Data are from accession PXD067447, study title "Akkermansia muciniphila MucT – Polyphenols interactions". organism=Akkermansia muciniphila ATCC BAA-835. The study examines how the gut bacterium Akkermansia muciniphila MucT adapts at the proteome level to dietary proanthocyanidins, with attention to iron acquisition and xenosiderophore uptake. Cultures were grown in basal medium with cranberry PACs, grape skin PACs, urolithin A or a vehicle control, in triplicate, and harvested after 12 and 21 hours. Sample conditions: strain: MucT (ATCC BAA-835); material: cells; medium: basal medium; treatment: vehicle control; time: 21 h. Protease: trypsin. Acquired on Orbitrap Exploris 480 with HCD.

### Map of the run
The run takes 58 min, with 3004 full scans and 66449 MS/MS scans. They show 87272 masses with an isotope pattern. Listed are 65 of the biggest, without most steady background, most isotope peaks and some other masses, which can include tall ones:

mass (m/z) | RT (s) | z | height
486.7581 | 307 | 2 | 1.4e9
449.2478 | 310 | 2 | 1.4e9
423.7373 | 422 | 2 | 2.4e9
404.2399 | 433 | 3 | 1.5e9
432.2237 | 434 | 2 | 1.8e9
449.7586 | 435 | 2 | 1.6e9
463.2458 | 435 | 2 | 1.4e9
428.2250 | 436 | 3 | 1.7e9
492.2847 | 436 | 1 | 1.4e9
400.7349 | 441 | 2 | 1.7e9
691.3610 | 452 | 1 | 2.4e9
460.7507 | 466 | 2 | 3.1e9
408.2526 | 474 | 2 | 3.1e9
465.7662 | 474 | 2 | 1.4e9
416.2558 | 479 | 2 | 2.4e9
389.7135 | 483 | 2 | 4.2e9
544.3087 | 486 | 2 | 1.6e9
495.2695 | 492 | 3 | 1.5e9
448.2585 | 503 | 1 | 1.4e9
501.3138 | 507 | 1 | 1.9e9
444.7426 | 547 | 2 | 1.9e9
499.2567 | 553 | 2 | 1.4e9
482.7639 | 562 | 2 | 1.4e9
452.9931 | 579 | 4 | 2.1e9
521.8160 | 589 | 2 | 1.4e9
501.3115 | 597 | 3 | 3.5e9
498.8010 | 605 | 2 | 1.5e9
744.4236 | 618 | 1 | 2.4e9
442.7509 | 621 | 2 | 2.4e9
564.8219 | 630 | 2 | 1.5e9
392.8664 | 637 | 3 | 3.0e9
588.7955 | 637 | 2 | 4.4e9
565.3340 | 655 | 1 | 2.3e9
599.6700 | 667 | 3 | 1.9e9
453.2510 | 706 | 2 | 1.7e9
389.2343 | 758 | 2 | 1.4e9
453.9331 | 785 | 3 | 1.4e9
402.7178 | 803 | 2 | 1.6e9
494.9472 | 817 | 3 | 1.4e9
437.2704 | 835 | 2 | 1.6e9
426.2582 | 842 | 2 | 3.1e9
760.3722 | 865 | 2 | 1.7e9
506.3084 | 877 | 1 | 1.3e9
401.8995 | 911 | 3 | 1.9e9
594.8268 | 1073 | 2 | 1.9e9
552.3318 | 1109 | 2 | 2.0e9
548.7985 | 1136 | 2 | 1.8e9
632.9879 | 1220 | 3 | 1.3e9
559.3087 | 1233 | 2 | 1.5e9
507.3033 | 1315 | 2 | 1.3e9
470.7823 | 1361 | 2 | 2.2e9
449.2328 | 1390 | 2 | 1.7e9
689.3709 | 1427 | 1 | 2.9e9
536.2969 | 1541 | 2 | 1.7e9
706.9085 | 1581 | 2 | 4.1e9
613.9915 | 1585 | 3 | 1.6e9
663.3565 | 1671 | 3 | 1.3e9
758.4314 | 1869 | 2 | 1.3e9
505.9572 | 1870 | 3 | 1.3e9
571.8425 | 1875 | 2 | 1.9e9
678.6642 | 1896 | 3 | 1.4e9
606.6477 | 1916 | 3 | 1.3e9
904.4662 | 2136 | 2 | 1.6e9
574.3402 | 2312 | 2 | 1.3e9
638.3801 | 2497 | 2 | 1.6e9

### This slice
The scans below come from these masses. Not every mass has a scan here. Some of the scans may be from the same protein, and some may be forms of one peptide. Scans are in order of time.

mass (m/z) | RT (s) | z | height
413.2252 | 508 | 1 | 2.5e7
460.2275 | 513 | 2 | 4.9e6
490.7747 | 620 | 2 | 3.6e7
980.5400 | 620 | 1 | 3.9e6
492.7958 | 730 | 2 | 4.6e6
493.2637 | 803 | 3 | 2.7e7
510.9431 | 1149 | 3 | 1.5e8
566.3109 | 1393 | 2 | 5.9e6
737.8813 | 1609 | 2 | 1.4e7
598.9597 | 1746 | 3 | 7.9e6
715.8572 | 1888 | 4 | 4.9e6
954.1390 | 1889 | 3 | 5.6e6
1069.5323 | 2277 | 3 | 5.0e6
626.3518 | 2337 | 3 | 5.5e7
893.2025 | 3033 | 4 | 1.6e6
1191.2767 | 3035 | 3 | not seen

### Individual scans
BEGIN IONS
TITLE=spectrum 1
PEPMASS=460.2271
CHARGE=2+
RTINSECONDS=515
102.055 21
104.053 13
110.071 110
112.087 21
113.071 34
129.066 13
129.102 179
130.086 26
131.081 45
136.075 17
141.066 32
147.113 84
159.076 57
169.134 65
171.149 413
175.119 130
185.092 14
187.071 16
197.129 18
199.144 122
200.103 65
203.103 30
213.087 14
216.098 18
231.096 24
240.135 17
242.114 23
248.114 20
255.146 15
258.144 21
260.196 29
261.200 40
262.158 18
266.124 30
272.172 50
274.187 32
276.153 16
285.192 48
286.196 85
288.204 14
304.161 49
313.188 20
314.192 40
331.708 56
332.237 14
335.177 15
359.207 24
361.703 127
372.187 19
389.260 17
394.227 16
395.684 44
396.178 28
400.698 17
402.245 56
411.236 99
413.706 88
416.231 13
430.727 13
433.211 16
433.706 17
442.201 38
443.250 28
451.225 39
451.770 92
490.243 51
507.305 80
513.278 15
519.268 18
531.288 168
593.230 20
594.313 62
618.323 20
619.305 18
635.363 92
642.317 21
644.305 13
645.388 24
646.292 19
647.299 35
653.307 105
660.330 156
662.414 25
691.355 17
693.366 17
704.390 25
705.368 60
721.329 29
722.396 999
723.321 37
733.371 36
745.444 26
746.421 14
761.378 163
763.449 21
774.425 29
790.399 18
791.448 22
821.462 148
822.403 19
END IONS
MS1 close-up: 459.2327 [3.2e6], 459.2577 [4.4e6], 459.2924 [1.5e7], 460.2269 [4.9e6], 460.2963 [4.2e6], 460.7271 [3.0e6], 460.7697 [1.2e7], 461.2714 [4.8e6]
Best candidate: GTTEENIR (confident)
From: Carbamoyl phosphate synthase large chain (carB, B2URJ1)
What each peak is: 102.06 = immonium E | 112.09 = immonium R-NH3 | 131.08 = a2 | 141.07 = b2-H2O | 159.08 = b2 | 175.12 = y1 | 242.11 = b3-H2O | 288.20 = y2 | 372.19 = y6-H2O++ | 402.25 = y3 | 451.23 = p-H2O++ | 513.28 = y4-H2O | 531.29 = y4 | 642.32 = y5-H2O | 660.33 = y5 | 761.38 = y6
Probably mixed in: VVSQFRGK (2+, m/z 460.77): 147.11 = y1 | 199.14 = b2 | 507.31 = y4 | 635.36 = y5 | 722.40 = y6 | 774.43 = b7 | 821.46 = y7

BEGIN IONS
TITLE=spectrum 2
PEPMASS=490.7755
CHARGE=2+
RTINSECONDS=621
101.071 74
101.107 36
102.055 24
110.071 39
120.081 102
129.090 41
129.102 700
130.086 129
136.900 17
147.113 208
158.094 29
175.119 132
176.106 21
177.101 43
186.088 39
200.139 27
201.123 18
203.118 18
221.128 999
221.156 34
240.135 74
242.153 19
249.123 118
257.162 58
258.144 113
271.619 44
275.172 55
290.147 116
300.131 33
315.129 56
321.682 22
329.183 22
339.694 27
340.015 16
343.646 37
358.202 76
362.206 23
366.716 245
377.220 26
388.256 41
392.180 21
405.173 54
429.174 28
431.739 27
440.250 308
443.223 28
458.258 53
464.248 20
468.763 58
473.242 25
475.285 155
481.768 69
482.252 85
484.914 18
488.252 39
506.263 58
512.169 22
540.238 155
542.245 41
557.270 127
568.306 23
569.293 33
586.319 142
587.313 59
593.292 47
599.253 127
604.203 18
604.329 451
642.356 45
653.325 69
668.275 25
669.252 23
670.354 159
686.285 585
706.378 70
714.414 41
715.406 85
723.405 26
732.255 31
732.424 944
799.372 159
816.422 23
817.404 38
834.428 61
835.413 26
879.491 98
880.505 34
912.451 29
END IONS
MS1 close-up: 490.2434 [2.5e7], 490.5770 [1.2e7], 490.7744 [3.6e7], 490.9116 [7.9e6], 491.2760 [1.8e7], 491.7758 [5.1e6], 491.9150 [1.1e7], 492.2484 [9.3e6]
Best candidate: TFKESLQK (confident)
From: Carbamoyl phosphate synthase large chain (carB, B2URJ1)
What each peak is: 101.07 = immonium Q | 101.11 = immonium K | 102.06 = immonium E | 120.08 = immonium F | 129.10 = y1-H2O | 130.09 = y1-NH3 | 147.11 = y1 | 201.12 = internal-SL | 221.13 = a2 | 249.12 = b2 | 257.16 = y2-H2O | 258.14 = y2-NH3 | 275.17 = y2 | 329.18 = internal-SLQ | 358.20 = y6-NH3++ | 366.72 = y6++ | 377.22 = b3 | 388.26 = y3 | 431.74 = y7-NH3++ | 440.25 = y7++ | 458.26 = y4-NH3 | 475.29 = y4 | 481.77 = p-H2O++ | 488.25 = b4-H2O | 506.26 = b4 | 586.32 = y5-H2O | 593.29 = b5 | 604.33 = y5 | 706.38 = b6 | 714.41 = y6-H2O | 715.41 = y6-NH3 | 732.42 = y6 | 816.42 = b7-H2O | 817.40 = b7-NH3 | 834.43 = b7 | 879.49 = y7
Probably mixed in: KNAENIISGHDDR (3+, m/z 490.24): 175.12 = y1 | 290.15 = y2 | 405.17 = y3 | 443.22 = b4 | 557.27 = b5 | 599.25 = y5 | 670.35 = b6 | 686.29 = y6 | 799.37 = y7 | 912.45 = y8

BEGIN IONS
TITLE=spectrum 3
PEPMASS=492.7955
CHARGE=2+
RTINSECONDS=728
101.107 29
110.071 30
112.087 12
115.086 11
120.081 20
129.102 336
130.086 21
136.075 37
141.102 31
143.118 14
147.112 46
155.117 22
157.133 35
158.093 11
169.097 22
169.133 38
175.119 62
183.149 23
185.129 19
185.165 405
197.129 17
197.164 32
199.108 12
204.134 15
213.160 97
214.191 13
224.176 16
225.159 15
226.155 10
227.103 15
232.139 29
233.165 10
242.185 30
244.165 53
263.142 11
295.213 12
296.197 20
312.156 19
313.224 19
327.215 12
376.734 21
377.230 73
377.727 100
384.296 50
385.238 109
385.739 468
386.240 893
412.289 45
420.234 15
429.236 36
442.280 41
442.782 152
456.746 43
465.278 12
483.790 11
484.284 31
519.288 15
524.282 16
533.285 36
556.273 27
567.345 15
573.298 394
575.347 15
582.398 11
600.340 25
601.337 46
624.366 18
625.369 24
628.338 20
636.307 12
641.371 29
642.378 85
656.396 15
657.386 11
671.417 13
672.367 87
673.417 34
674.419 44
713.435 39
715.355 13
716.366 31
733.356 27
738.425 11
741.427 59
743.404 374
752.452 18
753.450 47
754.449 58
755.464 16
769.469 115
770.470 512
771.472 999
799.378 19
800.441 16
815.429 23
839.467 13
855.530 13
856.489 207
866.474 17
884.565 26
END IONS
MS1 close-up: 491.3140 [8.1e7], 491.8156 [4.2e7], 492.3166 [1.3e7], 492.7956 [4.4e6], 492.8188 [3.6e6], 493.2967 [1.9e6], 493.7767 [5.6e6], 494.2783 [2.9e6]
Best candidate: KLAVPTAER (confident)
From: Carbamoyl phosphate synthase large chain (carB, B2URJ1)
What each peak is: 101.11 = a1 | 112.09 = immonium R-NH3 | 158.09 = y1-NH3 | 175.12 = y1 | 214.19 = a2 | 224.18 = b2-H2O | 225.16 = b2-NH3 | 242.19 = b2 | 295.21 = b3-H2O | 296.20 = b3-NH3 | 313.22 = b3 | 384.30 = a4 | 412.29 = b4 | 420.23 = y8-NH3++ | 483.79 = p-H2O++ | 484.28 = p-NH3++ | 556.27 = y5-NH3 | 573.30 = y5 | 672.37 = y6 | 743.40 = y7 | 839.47 = y8-NH3 | 856.49 = y8

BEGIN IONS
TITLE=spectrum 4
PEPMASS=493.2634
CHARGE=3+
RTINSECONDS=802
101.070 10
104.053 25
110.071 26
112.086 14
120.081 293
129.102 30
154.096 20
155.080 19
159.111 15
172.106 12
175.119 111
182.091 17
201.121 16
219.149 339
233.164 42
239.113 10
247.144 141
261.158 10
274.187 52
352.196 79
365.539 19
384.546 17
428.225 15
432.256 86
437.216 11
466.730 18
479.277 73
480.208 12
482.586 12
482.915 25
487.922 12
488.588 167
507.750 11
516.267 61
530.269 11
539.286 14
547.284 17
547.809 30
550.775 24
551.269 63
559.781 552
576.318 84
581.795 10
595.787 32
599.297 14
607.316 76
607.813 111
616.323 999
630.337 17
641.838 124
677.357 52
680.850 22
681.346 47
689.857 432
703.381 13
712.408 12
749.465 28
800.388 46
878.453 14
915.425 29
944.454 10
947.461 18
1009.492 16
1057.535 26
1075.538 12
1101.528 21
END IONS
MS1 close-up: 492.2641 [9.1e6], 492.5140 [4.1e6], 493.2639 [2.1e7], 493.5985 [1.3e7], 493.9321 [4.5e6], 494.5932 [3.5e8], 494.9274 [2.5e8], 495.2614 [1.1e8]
Best candidate: VFISVNDRDKER (confident)
From: Carbamoyl phosphate synthase large chain (carB, B2URJ1)
What each peak is: 112.09 = immonium R-NH3 | 120.08 = immonium F | 175.12 = y1 | 201.12 = internal-IS | 219.15 = a2 | 233.16 = internal-FI-CO | 247.14 = b2 | 261.16 = internal-FI | 352.20 = y5++ | 432.26 = y3 | 466.73 = y7++ | 507.75 = y8-NH3++ | 516.27 = y8++ | 547.28 = y4 | 550.78 = y9-H2O++ | 551.27 = y9-NH3++ | 559.78 = y9++ | 607.32 = y10-H2O++ | 607.81 = y10-NH3++ | 616.32 = y10++ | 680.85 = y11-H2O++ | 681.35 = y11-NH3++ | 689.86 = y11++ | 703.38 = y5 | 915.43 = y7-NH3 | 1101.53 = y9-NH3

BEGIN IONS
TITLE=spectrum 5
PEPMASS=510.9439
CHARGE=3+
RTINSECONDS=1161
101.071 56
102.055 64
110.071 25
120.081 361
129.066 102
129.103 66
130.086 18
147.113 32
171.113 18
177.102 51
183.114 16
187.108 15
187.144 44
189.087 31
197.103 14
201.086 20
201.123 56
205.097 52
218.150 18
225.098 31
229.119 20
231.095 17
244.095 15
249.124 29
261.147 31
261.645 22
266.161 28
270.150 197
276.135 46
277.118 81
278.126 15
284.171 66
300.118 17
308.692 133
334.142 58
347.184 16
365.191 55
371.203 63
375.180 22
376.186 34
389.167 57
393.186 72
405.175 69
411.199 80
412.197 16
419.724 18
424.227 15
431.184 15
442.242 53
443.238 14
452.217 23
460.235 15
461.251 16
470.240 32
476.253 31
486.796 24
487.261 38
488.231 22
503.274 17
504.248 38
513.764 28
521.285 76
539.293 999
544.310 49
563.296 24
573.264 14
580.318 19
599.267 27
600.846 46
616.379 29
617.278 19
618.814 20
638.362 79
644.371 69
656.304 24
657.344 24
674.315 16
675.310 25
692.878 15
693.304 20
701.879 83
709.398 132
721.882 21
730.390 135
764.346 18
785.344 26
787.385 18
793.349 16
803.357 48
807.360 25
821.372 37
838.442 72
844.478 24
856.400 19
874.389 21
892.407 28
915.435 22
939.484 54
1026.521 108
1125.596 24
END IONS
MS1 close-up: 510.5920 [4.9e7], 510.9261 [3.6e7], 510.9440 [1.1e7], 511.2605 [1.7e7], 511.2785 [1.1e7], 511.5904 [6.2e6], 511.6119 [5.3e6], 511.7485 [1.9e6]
Best candidate: AGDSLDKLDLREAK (confident)
From: Carbamoyl phosphate synthase large chain (carB, B2URJ1)
What each peak is: 101.07 = a2 | 102.06 = immonium E | 129.07 = b2 | 129.10 = y1-H2O | 130.09 = y1-NH3 | 147.11 = y1 | 201.12 = y2-NH3 | 218.15 = y2 | 244.10 = b3 | 308.69 = y5++ | 486.80 = y8++ | 487.26 = y13+++ | 544.31 = y9++ | 600.85 = y10++ | 616.38 = y5 | 644.37 = y11++ | 657.34 = b12++ | 692.88 = y12-H2O++ | 701.88 = y12++ | 721.88 = y13-NH3++ | 730.39 = y13++ | 844.48 = y7 | 915.44 = b9
Probably mixed in: AGFEVSTEAVPASHK (3+, m/z 510.59): 276.14 = b3 | 284.17 = y2 | 371.20 = y3 | 405.18 = b4 | 442.24 = y4 | 504.25 = b5 | 539.29 = y5 | 638.36 = y6 | 709.40 = y7 | 821.37 = b8 | 838.44 = y8 | 892.41 = b9 | 939.48 = y9 | 1026.52 = y10 | 1125.60 = y11

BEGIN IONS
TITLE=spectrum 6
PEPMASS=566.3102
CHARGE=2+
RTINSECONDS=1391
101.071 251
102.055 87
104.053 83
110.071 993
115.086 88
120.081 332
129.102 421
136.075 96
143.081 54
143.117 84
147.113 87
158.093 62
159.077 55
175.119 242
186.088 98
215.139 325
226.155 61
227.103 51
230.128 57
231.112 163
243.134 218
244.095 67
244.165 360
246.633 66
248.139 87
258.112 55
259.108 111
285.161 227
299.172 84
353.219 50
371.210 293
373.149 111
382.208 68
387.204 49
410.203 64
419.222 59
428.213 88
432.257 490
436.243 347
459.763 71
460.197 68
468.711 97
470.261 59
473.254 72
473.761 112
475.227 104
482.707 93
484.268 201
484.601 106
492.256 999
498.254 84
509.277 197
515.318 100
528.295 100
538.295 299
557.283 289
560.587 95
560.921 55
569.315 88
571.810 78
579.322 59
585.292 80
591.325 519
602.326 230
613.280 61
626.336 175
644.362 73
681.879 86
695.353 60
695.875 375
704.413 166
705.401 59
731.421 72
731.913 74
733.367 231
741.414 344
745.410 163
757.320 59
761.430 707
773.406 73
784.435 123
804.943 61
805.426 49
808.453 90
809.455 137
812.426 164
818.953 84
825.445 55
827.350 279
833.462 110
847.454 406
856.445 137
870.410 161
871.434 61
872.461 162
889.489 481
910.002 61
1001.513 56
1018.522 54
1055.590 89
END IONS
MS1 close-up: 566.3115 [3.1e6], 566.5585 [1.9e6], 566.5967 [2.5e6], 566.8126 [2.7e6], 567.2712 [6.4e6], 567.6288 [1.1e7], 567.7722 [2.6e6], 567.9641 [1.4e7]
Best candidate: LEQGIVPGYR (confident)
From: Carbamoyl phosphate synthase large chain (carB, B2URJ1)
What each peak is: 101.07 = immonium Q | 102.06 = immonium E | 136.08 = immonium Y | 158.09 = y1-NH3 | 175.12 = y1 | 215.14 = a2 | 243.13 = b2 | 299.17 = internal-QGI | 410.20 = b4-H2O | 428.21 = b4 | 475.23 = y4-NH3 | 492.26 = y4 | 591.33 = y5 | 704.41 = y6 | 761.43 = y7 | 872.46 = y8-NH3 | 889.49 = y8 | 1001.51 = y9-NH3 | 1018.52 = y9
Probably mixed in: QFDPETGLPK (2+, m/z 566.29): 147.11 = y1 | 244.17 = y2 | 515.32 = y5 | 644.36 = y6 | 741.41 = y7 | 856.45 = y8

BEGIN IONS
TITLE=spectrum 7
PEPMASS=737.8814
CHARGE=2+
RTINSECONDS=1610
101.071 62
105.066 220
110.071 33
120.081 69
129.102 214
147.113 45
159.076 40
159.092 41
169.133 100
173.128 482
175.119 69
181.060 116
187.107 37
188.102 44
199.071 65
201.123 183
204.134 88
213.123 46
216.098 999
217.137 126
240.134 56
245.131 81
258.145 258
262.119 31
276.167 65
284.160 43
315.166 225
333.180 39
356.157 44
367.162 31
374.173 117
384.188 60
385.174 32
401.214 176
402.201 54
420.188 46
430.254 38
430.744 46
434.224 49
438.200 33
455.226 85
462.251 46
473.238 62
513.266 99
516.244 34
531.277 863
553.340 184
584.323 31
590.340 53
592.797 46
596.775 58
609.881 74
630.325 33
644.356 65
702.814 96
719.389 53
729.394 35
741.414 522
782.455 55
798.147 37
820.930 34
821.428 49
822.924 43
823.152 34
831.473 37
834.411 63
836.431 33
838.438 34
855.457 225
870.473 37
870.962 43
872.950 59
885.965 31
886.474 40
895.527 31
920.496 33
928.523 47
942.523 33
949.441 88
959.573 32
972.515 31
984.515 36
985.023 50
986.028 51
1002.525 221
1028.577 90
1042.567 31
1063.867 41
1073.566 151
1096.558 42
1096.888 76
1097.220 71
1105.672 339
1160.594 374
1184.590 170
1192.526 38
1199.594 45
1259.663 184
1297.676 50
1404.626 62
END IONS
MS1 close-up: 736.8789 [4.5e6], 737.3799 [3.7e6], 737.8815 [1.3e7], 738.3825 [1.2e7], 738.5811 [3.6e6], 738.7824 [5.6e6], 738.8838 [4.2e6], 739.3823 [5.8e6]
Best candidate: SQVSAFNPLPTEGK (confident)
From: Carbamoyl phosphate synthase large chain (carB, B2URJ1)
What each peak is: 101.07 = immonium Q | 120.08 = immonium F | 129.10 = y1-H2O | 147.11 = y1 | 159.08 = internal-SA | 187.11 = y2-NH3 | 188.10 = a2 | 199.07 = b2-NH3 | 204.13 = y2 | 216.10 = b2 | 240.13 = internal-VSA-H2O | 258.15 = internal-VSA | 262.12 = internal-FN | 315.17 = b3 | 333.18 = y3 | 384.19 = b4-H2O | 385.17 = b4-NH3 | 402.20 = b4 | 420.19 = internal-SAFN | 434.22 = y4 | 455.23 = b5-H2O | 473.24 = b5 | 513.27 = y5-H2O | 531.28 = y5 | 644.36 = y6 | 741.41 = y7 | 838.44 = y8-NH3 | 855.46 = y8 | 984.52 = y9-H2O | 1002.53 = y9 | 1073.57 = y10 | 1160.59 = y11 | 1259.66 = y12

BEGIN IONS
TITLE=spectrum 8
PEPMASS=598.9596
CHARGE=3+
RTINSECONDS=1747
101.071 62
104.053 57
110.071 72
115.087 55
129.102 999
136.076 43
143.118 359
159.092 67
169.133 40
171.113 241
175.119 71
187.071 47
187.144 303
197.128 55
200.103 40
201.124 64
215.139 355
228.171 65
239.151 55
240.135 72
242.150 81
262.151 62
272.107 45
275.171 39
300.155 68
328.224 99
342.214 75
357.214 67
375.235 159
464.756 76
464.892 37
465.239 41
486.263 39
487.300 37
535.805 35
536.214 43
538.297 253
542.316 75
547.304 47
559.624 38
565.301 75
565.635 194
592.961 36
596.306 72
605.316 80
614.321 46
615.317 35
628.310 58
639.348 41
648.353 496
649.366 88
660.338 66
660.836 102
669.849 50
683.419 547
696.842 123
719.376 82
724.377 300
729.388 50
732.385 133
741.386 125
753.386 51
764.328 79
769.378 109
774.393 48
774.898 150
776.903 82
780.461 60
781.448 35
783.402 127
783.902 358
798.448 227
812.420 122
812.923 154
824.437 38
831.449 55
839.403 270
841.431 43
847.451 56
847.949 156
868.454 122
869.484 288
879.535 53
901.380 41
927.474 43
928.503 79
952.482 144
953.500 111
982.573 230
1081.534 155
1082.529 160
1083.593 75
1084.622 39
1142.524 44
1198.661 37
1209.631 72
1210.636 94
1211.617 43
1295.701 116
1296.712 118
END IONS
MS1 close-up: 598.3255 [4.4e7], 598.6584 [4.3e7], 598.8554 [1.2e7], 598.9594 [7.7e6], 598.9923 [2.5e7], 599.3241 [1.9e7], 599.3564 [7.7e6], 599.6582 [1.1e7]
Best candidate: GTMIHLLQHDIECER (probable)
From: Carbamoyl phosphate synthase large chain (carB, B2URJ1)
What each peak is: 101.07 = immonium Q | 104.05 = immonium M | 110.07 = immonium H | 175.12 = y1 | 272.11 = b3-H2O | 536.21 = y4 | 592.96 = p-H2O+++ | 628.31 = y10++ | 696.84 = y11++ | 753.39 = y12++ | 764.33 = y6 | 901.38 = y7 | 1142.52 = y9
Probably mixed in: VKEVQKEIDWYLSR (3+, m/z 598.32): 228.17 = b2 | 262.15 = y2 | 357.21 = b3 | 375.24 = y3 | 538.30 = y4 | 724.38 = y5 | 839.40 = y6 | 1081.53 = y8 | 1209.63 = y9

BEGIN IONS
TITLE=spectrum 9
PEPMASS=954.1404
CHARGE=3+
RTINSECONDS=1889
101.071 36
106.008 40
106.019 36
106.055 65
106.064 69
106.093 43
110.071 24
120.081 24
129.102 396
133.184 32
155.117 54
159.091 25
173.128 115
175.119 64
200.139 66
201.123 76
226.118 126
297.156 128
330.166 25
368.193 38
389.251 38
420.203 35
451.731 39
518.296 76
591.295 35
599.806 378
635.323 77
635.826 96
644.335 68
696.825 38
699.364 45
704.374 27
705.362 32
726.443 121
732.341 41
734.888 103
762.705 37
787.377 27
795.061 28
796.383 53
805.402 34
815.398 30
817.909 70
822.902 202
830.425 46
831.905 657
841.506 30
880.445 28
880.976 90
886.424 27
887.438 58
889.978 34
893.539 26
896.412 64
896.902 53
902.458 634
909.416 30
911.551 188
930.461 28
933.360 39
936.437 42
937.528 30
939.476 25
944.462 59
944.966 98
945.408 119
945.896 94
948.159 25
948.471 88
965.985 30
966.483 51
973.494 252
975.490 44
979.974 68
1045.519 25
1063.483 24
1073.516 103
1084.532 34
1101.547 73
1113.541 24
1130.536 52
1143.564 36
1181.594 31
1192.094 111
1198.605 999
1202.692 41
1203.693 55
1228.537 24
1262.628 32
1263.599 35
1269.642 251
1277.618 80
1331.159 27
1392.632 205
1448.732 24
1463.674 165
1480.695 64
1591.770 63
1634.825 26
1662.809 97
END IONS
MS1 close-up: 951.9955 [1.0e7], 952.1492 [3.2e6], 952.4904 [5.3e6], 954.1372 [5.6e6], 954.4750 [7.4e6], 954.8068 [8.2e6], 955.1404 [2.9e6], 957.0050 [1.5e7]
Best candidate: SLETGRWGWGFDAKAPQAPSAEEITR (confident)
From: Carbamoyl phosphate synthase large chain (carB, B2URJ1)
What each peak is: 101.07 = immonium Q | 120.08 = immonium F | 159.09 = immonium W | 173.13 = a2 | 175.12 = y1 | 200.14 = internal-AK | 201.12 = b2 | 226.12 = internal-PQ | 297.16 = internal-APQ | 330.17 = b3 | 368.19 = internal-APQA | 389.25 = y3 | 451.73 = y8++ | 518.30 = y4 | 591.30 = y11-NH3++ | 599.81 = y11++ | 635.32 = y12++ | 635.83 = y12++ isotope | 644.34 = b6 | 696.83 = b12++ | 699.36 = y13++ | 732.34 = b13++ | 734.89 = y14++ | 787.38 = b14-H2O++ | 796.38 = b14++ | 805.40 = y7 | 822.90 = b15-H2O++ | 830.43 = b7 | 831.91 = b15++ | 887.44 = b8 | 902.46 = y8 | 944.46 = b17++ | 944.97 = b17++ isotope | 948.47 = p-NH3+++ | 973.49 = y9 | 979.97 = b18++ | 1045.52 = a9 | 1073.52 = b9 | 1084.53 = y10-NH3 | 1101.55 = y10 | 1130.54 = b10 | 1181.59 = y11-NH3 | 1198.61 = y11 | 1269.64 = y12 | 1277.62 = b11 | 1392.63 = b12 | 1463.67 = b13 | 1591.77 = b14 | 1662.81 = b15

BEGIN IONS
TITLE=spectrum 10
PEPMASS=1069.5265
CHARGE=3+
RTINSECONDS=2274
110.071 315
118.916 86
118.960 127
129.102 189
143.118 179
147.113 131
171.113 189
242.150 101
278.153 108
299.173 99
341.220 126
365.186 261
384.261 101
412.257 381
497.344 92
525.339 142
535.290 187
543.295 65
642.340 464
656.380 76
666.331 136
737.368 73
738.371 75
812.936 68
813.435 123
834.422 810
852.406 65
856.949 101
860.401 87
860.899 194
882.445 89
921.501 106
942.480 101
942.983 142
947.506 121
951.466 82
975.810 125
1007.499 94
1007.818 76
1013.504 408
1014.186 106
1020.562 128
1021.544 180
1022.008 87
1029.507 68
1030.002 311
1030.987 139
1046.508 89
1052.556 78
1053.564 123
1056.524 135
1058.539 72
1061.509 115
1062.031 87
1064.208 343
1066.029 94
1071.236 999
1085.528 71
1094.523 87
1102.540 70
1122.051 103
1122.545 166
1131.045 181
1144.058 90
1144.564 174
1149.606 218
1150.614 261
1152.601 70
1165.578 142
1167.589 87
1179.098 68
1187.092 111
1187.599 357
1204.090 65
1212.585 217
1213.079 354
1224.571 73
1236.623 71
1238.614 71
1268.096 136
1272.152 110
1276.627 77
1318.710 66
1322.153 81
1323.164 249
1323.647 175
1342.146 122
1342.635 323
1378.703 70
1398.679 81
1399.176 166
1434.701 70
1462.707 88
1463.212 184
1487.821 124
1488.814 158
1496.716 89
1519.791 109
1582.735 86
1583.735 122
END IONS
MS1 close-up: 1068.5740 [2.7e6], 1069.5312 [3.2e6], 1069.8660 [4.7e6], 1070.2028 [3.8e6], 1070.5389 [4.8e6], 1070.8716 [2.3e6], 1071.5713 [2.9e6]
Best candidate: AVIGAIMQHVEPAGIHSGDSASMIPAMGISMK (probable)
From: Carbamoyl phosphate synthase large chain (carB, B2URJ1)
What each peak is: 110.07 = immonium H | 129.10 = y1-H2O | 143.12 = a2 | 147.11 = y1 | 171.11 = b2 | 242.15 = internal-IGA | 278.15 = y2 | 341.22 = b4 | 365.19 = y3 | 384.26 = a5 | 412.26 = b5 | 497.34 = a6 | 525.34 = b6 | 535.29 = y5 | 656.38 = b7 | 666.33 = y6 | 737.37 = y7 | 812.94 = b16++ | 813.44 = b16++ isotope | 834.42 = y8 | 860.40 = y17++ | 921.50 = b9 | 942.48 = b19++ | 942.98 = b19++ isotope | 947.51 = y9 | 1020.56 = b10 | 1029.51 = y21++ | 1056.52 = b22-NH3++ | 1061.51 = y10-NH3 | 1149.61 = b11 | 1150.61 = b11 isotope | 1165.58 = y11 | 1187.09 = b24++ | 1236.62 = y12 | 1323.65 = y13 | 1487.82 = b15 | 1488.81 = b15 isotope | 1582.74 = y16 | 1583.74 = y16 isotope

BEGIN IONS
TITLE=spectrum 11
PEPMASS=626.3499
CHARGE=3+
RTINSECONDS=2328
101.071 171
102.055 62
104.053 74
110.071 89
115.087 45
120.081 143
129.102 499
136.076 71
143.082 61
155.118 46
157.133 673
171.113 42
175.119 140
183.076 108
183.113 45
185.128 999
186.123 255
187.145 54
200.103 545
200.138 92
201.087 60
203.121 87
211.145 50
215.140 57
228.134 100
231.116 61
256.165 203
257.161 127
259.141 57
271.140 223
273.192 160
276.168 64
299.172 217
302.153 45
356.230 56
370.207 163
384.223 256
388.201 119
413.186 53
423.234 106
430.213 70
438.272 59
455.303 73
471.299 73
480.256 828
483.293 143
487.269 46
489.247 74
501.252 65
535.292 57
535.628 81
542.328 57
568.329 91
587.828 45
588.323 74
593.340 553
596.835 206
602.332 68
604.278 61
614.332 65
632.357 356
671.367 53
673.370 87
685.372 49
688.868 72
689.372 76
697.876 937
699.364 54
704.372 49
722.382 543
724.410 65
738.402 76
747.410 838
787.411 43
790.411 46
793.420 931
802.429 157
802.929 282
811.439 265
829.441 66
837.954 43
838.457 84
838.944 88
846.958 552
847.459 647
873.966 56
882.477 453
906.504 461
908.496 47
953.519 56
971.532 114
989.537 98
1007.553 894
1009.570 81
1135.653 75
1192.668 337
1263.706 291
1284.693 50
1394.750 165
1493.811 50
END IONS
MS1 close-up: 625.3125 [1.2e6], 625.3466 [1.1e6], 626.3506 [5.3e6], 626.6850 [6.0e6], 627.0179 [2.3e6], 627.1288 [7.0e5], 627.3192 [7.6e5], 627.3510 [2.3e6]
Best candidate: LAAQVMAGKTLAELGFTR (confident)
From: Carbamoyl phosphate synthase large chain (carB, B2URJ1)
What each peak is: 101.07 = immonium Q | 102.06 = immonium E | 104.05 = immonium M | 115.09 = internal-AA-CO | 120.08 = immonium F | 143.08 = internal-AA | 157.13 = a2 | 171.11 = internal-LG | 175.12 = y1 | 183.08 = internal-AE-H2O | 185.13 = b2 | 186.12 = internal-GK | 187.15 = internal-TL-CO | 200.10 = internal-AQ | 200.14 = internal-QV-CO | 201.09 = internal-AE | 203.12 = internal-VM-CO | 215.14 = internal-TL | 228.13 = internal-QV | 231.12 = internal-VM | 256.17 = b3 | 257.16 = internal-AGK | 259.14 = y2-NH3 | 271.14 = internal-AAQ | 276.17 = y2 | 299.17 = internal-AQV | 302.15 = internal-VMA | 356.23 = a4 | 370.21 = internal-AAQV | 384.22 = b4 | 388.20 = internal-MAGK | 423.23 = y3 | 430.21 = internal-AQVM | 480.26 = y4 | 483.29 = b5 | 568.33 = y10++ | 587.83 = y11-H2O++ | 588.32 = y11-NH3++ | 593.34 = y5 | 596.84 = y11++ | 614.33 = b6 | 632.36 = y12++ | 685.37 = b7 | 688.87 = y13-H2O++ | 689.37 = y13-H2O++ isotope | 697.88 = y13++ | 704.37 = y6-H2O | 722.38 = y6 | 738.40 = y14-H2O++ | 747.41 = y14++ | 793.42 = y7 | 802.43 = y15-H2O++ | 802.93 = y15-NH3++ | 811.44 = y15++ | 837.95 = y16-H2O++ | 838.46 = y16-H2O++ isotope | 846.96 = y16++ | 847.46 = y16++ isotope | 873.97 = y17-NH3++ | 882.48 = y17++ | 906.50 = y8 | 953.52 = b10-H2O | 971.53 = b10 | 989.54 = y9-H2O | 1007.55 = y9 | 1135.65 = y10 | 1192.67 = y11 | 1263.71 = y12 | 1284.69 = b13 | 1394.75 = y13 | 1493.81 = y14

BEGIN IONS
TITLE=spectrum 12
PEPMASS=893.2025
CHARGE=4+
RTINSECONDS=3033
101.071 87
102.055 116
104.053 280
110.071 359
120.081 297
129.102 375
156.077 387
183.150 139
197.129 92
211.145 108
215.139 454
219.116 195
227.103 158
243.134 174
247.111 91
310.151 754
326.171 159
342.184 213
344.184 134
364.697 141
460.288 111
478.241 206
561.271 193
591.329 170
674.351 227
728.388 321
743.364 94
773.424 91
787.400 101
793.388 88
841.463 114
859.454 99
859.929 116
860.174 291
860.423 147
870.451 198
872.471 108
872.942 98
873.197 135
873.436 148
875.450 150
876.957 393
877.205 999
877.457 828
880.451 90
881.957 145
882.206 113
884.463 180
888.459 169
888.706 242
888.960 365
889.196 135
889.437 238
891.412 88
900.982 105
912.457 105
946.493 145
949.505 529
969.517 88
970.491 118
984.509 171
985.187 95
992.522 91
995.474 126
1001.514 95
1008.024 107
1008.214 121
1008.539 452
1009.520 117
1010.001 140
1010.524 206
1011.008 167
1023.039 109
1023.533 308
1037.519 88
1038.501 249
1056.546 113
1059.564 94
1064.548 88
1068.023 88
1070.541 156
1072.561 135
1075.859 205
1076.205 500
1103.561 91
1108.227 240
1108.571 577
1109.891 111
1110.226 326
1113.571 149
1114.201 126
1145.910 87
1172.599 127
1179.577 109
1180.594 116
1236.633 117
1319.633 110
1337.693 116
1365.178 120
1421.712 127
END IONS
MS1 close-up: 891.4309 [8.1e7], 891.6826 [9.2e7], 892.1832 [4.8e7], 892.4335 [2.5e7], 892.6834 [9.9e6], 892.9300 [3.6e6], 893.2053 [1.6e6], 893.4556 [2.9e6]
Best candidate: EITPEYYCVKEAVFPWGRFPGIDVVLGPEMK (probable)
From: Carbamoyl phosphate synthase large chain (carB, B2URJ1)
What each peak is: 102.06 = a1 | 104.05 = immonium M | 120.08 = immonium F | 129.10 = y1-H2O | 215.14 = a2 | 243.13 = b2 | 326.17 = b3-H2O | 344.18 = b3 | 561.27 = y5 | 674.35 = y6 | 773.42 = y7 | 888.71 = p-H2O++++ | 888.96 = p-NH3++++ | 900.98 = y16++ | 946.49 = y25+++ | 949.51 = y17++ | 969.52 = y9-H2O | 970.49 = y9-NH3 | 1023.04 = y18++ | 1072.56 = y19++ | 1076.21 = y28+++ | 1109.89 = y29+++ | 1110.23 = y29+++ isotope | 1172.60 = y21++ | 1337.69 = y24++

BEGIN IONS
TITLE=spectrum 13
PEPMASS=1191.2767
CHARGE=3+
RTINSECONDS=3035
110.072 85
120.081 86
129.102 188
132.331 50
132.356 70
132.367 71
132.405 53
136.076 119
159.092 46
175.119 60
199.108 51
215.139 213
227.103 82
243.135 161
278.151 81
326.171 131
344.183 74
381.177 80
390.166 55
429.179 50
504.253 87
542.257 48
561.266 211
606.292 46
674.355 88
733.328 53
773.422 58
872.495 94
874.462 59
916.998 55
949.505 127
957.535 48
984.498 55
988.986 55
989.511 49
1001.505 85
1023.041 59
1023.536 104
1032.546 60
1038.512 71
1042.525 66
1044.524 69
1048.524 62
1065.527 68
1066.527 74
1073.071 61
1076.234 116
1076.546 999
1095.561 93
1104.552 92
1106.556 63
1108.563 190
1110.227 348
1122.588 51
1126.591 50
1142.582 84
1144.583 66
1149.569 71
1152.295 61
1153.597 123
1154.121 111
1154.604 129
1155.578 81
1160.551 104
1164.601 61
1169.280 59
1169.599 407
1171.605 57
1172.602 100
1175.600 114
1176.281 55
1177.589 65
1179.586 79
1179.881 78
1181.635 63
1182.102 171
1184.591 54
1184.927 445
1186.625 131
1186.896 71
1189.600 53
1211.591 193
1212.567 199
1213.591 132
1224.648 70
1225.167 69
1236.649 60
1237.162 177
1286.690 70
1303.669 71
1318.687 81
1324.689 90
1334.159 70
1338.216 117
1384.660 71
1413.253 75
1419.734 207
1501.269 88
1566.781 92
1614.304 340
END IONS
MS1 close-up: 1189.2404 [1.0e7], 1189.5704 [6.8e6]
Best candidate: EITPEYYCVKEAVFPWGRFPGIDVVLGPEMK with an M+2 precursor (probable)
From: Carbamoyl phosphate synthase large chain (carB, B2URJ1)
What each peak is: 120.08 = immonium F | 129.10 = y1-H2O | 136.08 = immonium Y | 159.09 = immonium W | 215.14 = a2 | 243.14 = b2 | 278.15 = y2 | 326.17 = b3-H2O | 344.18 = b3 | 390.17 = y3-NH3 | 504.25 = y4 | 561.27 = y5 | 674.36 = y6 | 733.33 = b6 | 773.42 = y7 | 872.50 = y8 | 949.51 = y17++ | 1023.04 = y18++ | 1023.54 = y18++ isotope | 1149.57 = b19-H2O++ | 1172.60 = y21++ | 1184.59 = p-H2O+++ | 1184.93 = p-NH3+++ | 1236.65 = y22++ | 1237.16 = y22++ isotope

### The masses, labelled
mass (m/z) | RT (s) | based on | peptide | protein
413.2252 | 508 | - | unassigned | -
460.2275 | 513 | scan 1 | GTTEENIR | carB
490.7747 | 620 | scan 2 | TFKESLQK | carB
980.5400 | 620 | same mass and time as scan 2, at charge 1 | TFKESLQK | carB
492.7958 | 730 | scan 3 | KLAVPTAER | carB
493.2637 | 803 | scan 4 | VFISVNDRDKER | carB
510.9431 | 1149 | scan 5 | AGDSLDKLDLREAK | carB
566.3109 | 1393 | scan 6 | LEQGIVPGYR | carB
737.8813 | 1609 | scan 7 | SQVSAFNPLPTEGK | carB
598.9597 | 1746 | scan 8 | GTMIHLLQHDIECER | carB
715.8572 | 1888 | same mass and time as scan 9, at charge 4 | SLETGRWGWGFDAKAPQAPSAEEITR | carB
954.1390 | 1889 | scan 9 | SLETGRWGWGFDAKAPQAPSAEEITR | carB
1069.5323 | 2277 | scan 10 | AVIGAIMQHVEPAGIHSGDSASMIPAMGISMK | carB
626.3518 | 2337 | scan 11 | LAAQVMAGKTLAELGFTR | carB
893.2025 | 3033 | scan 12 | EITPEYYCVKEAVFPWGRFPGIDVVLGPEMK | carB
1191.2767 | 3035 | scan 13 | EITPEYYCVKEAVFPWGRFPGIDVVLGPEMK with an M+2 precursor | carB

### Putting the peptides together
- Scans 1, 2, 3, 4, 5, 6, 7, 8, 9, 10, 11, 12 and 13: 12 peptides of Carbamoyl phosphate synthase large chain (carB, B2URJ1). These scans cover residues 390-397, 401-435, 472-485, 499-506, 510-519, 764-795, 855-903, 922-947 and 967-981 of its 1067 residues.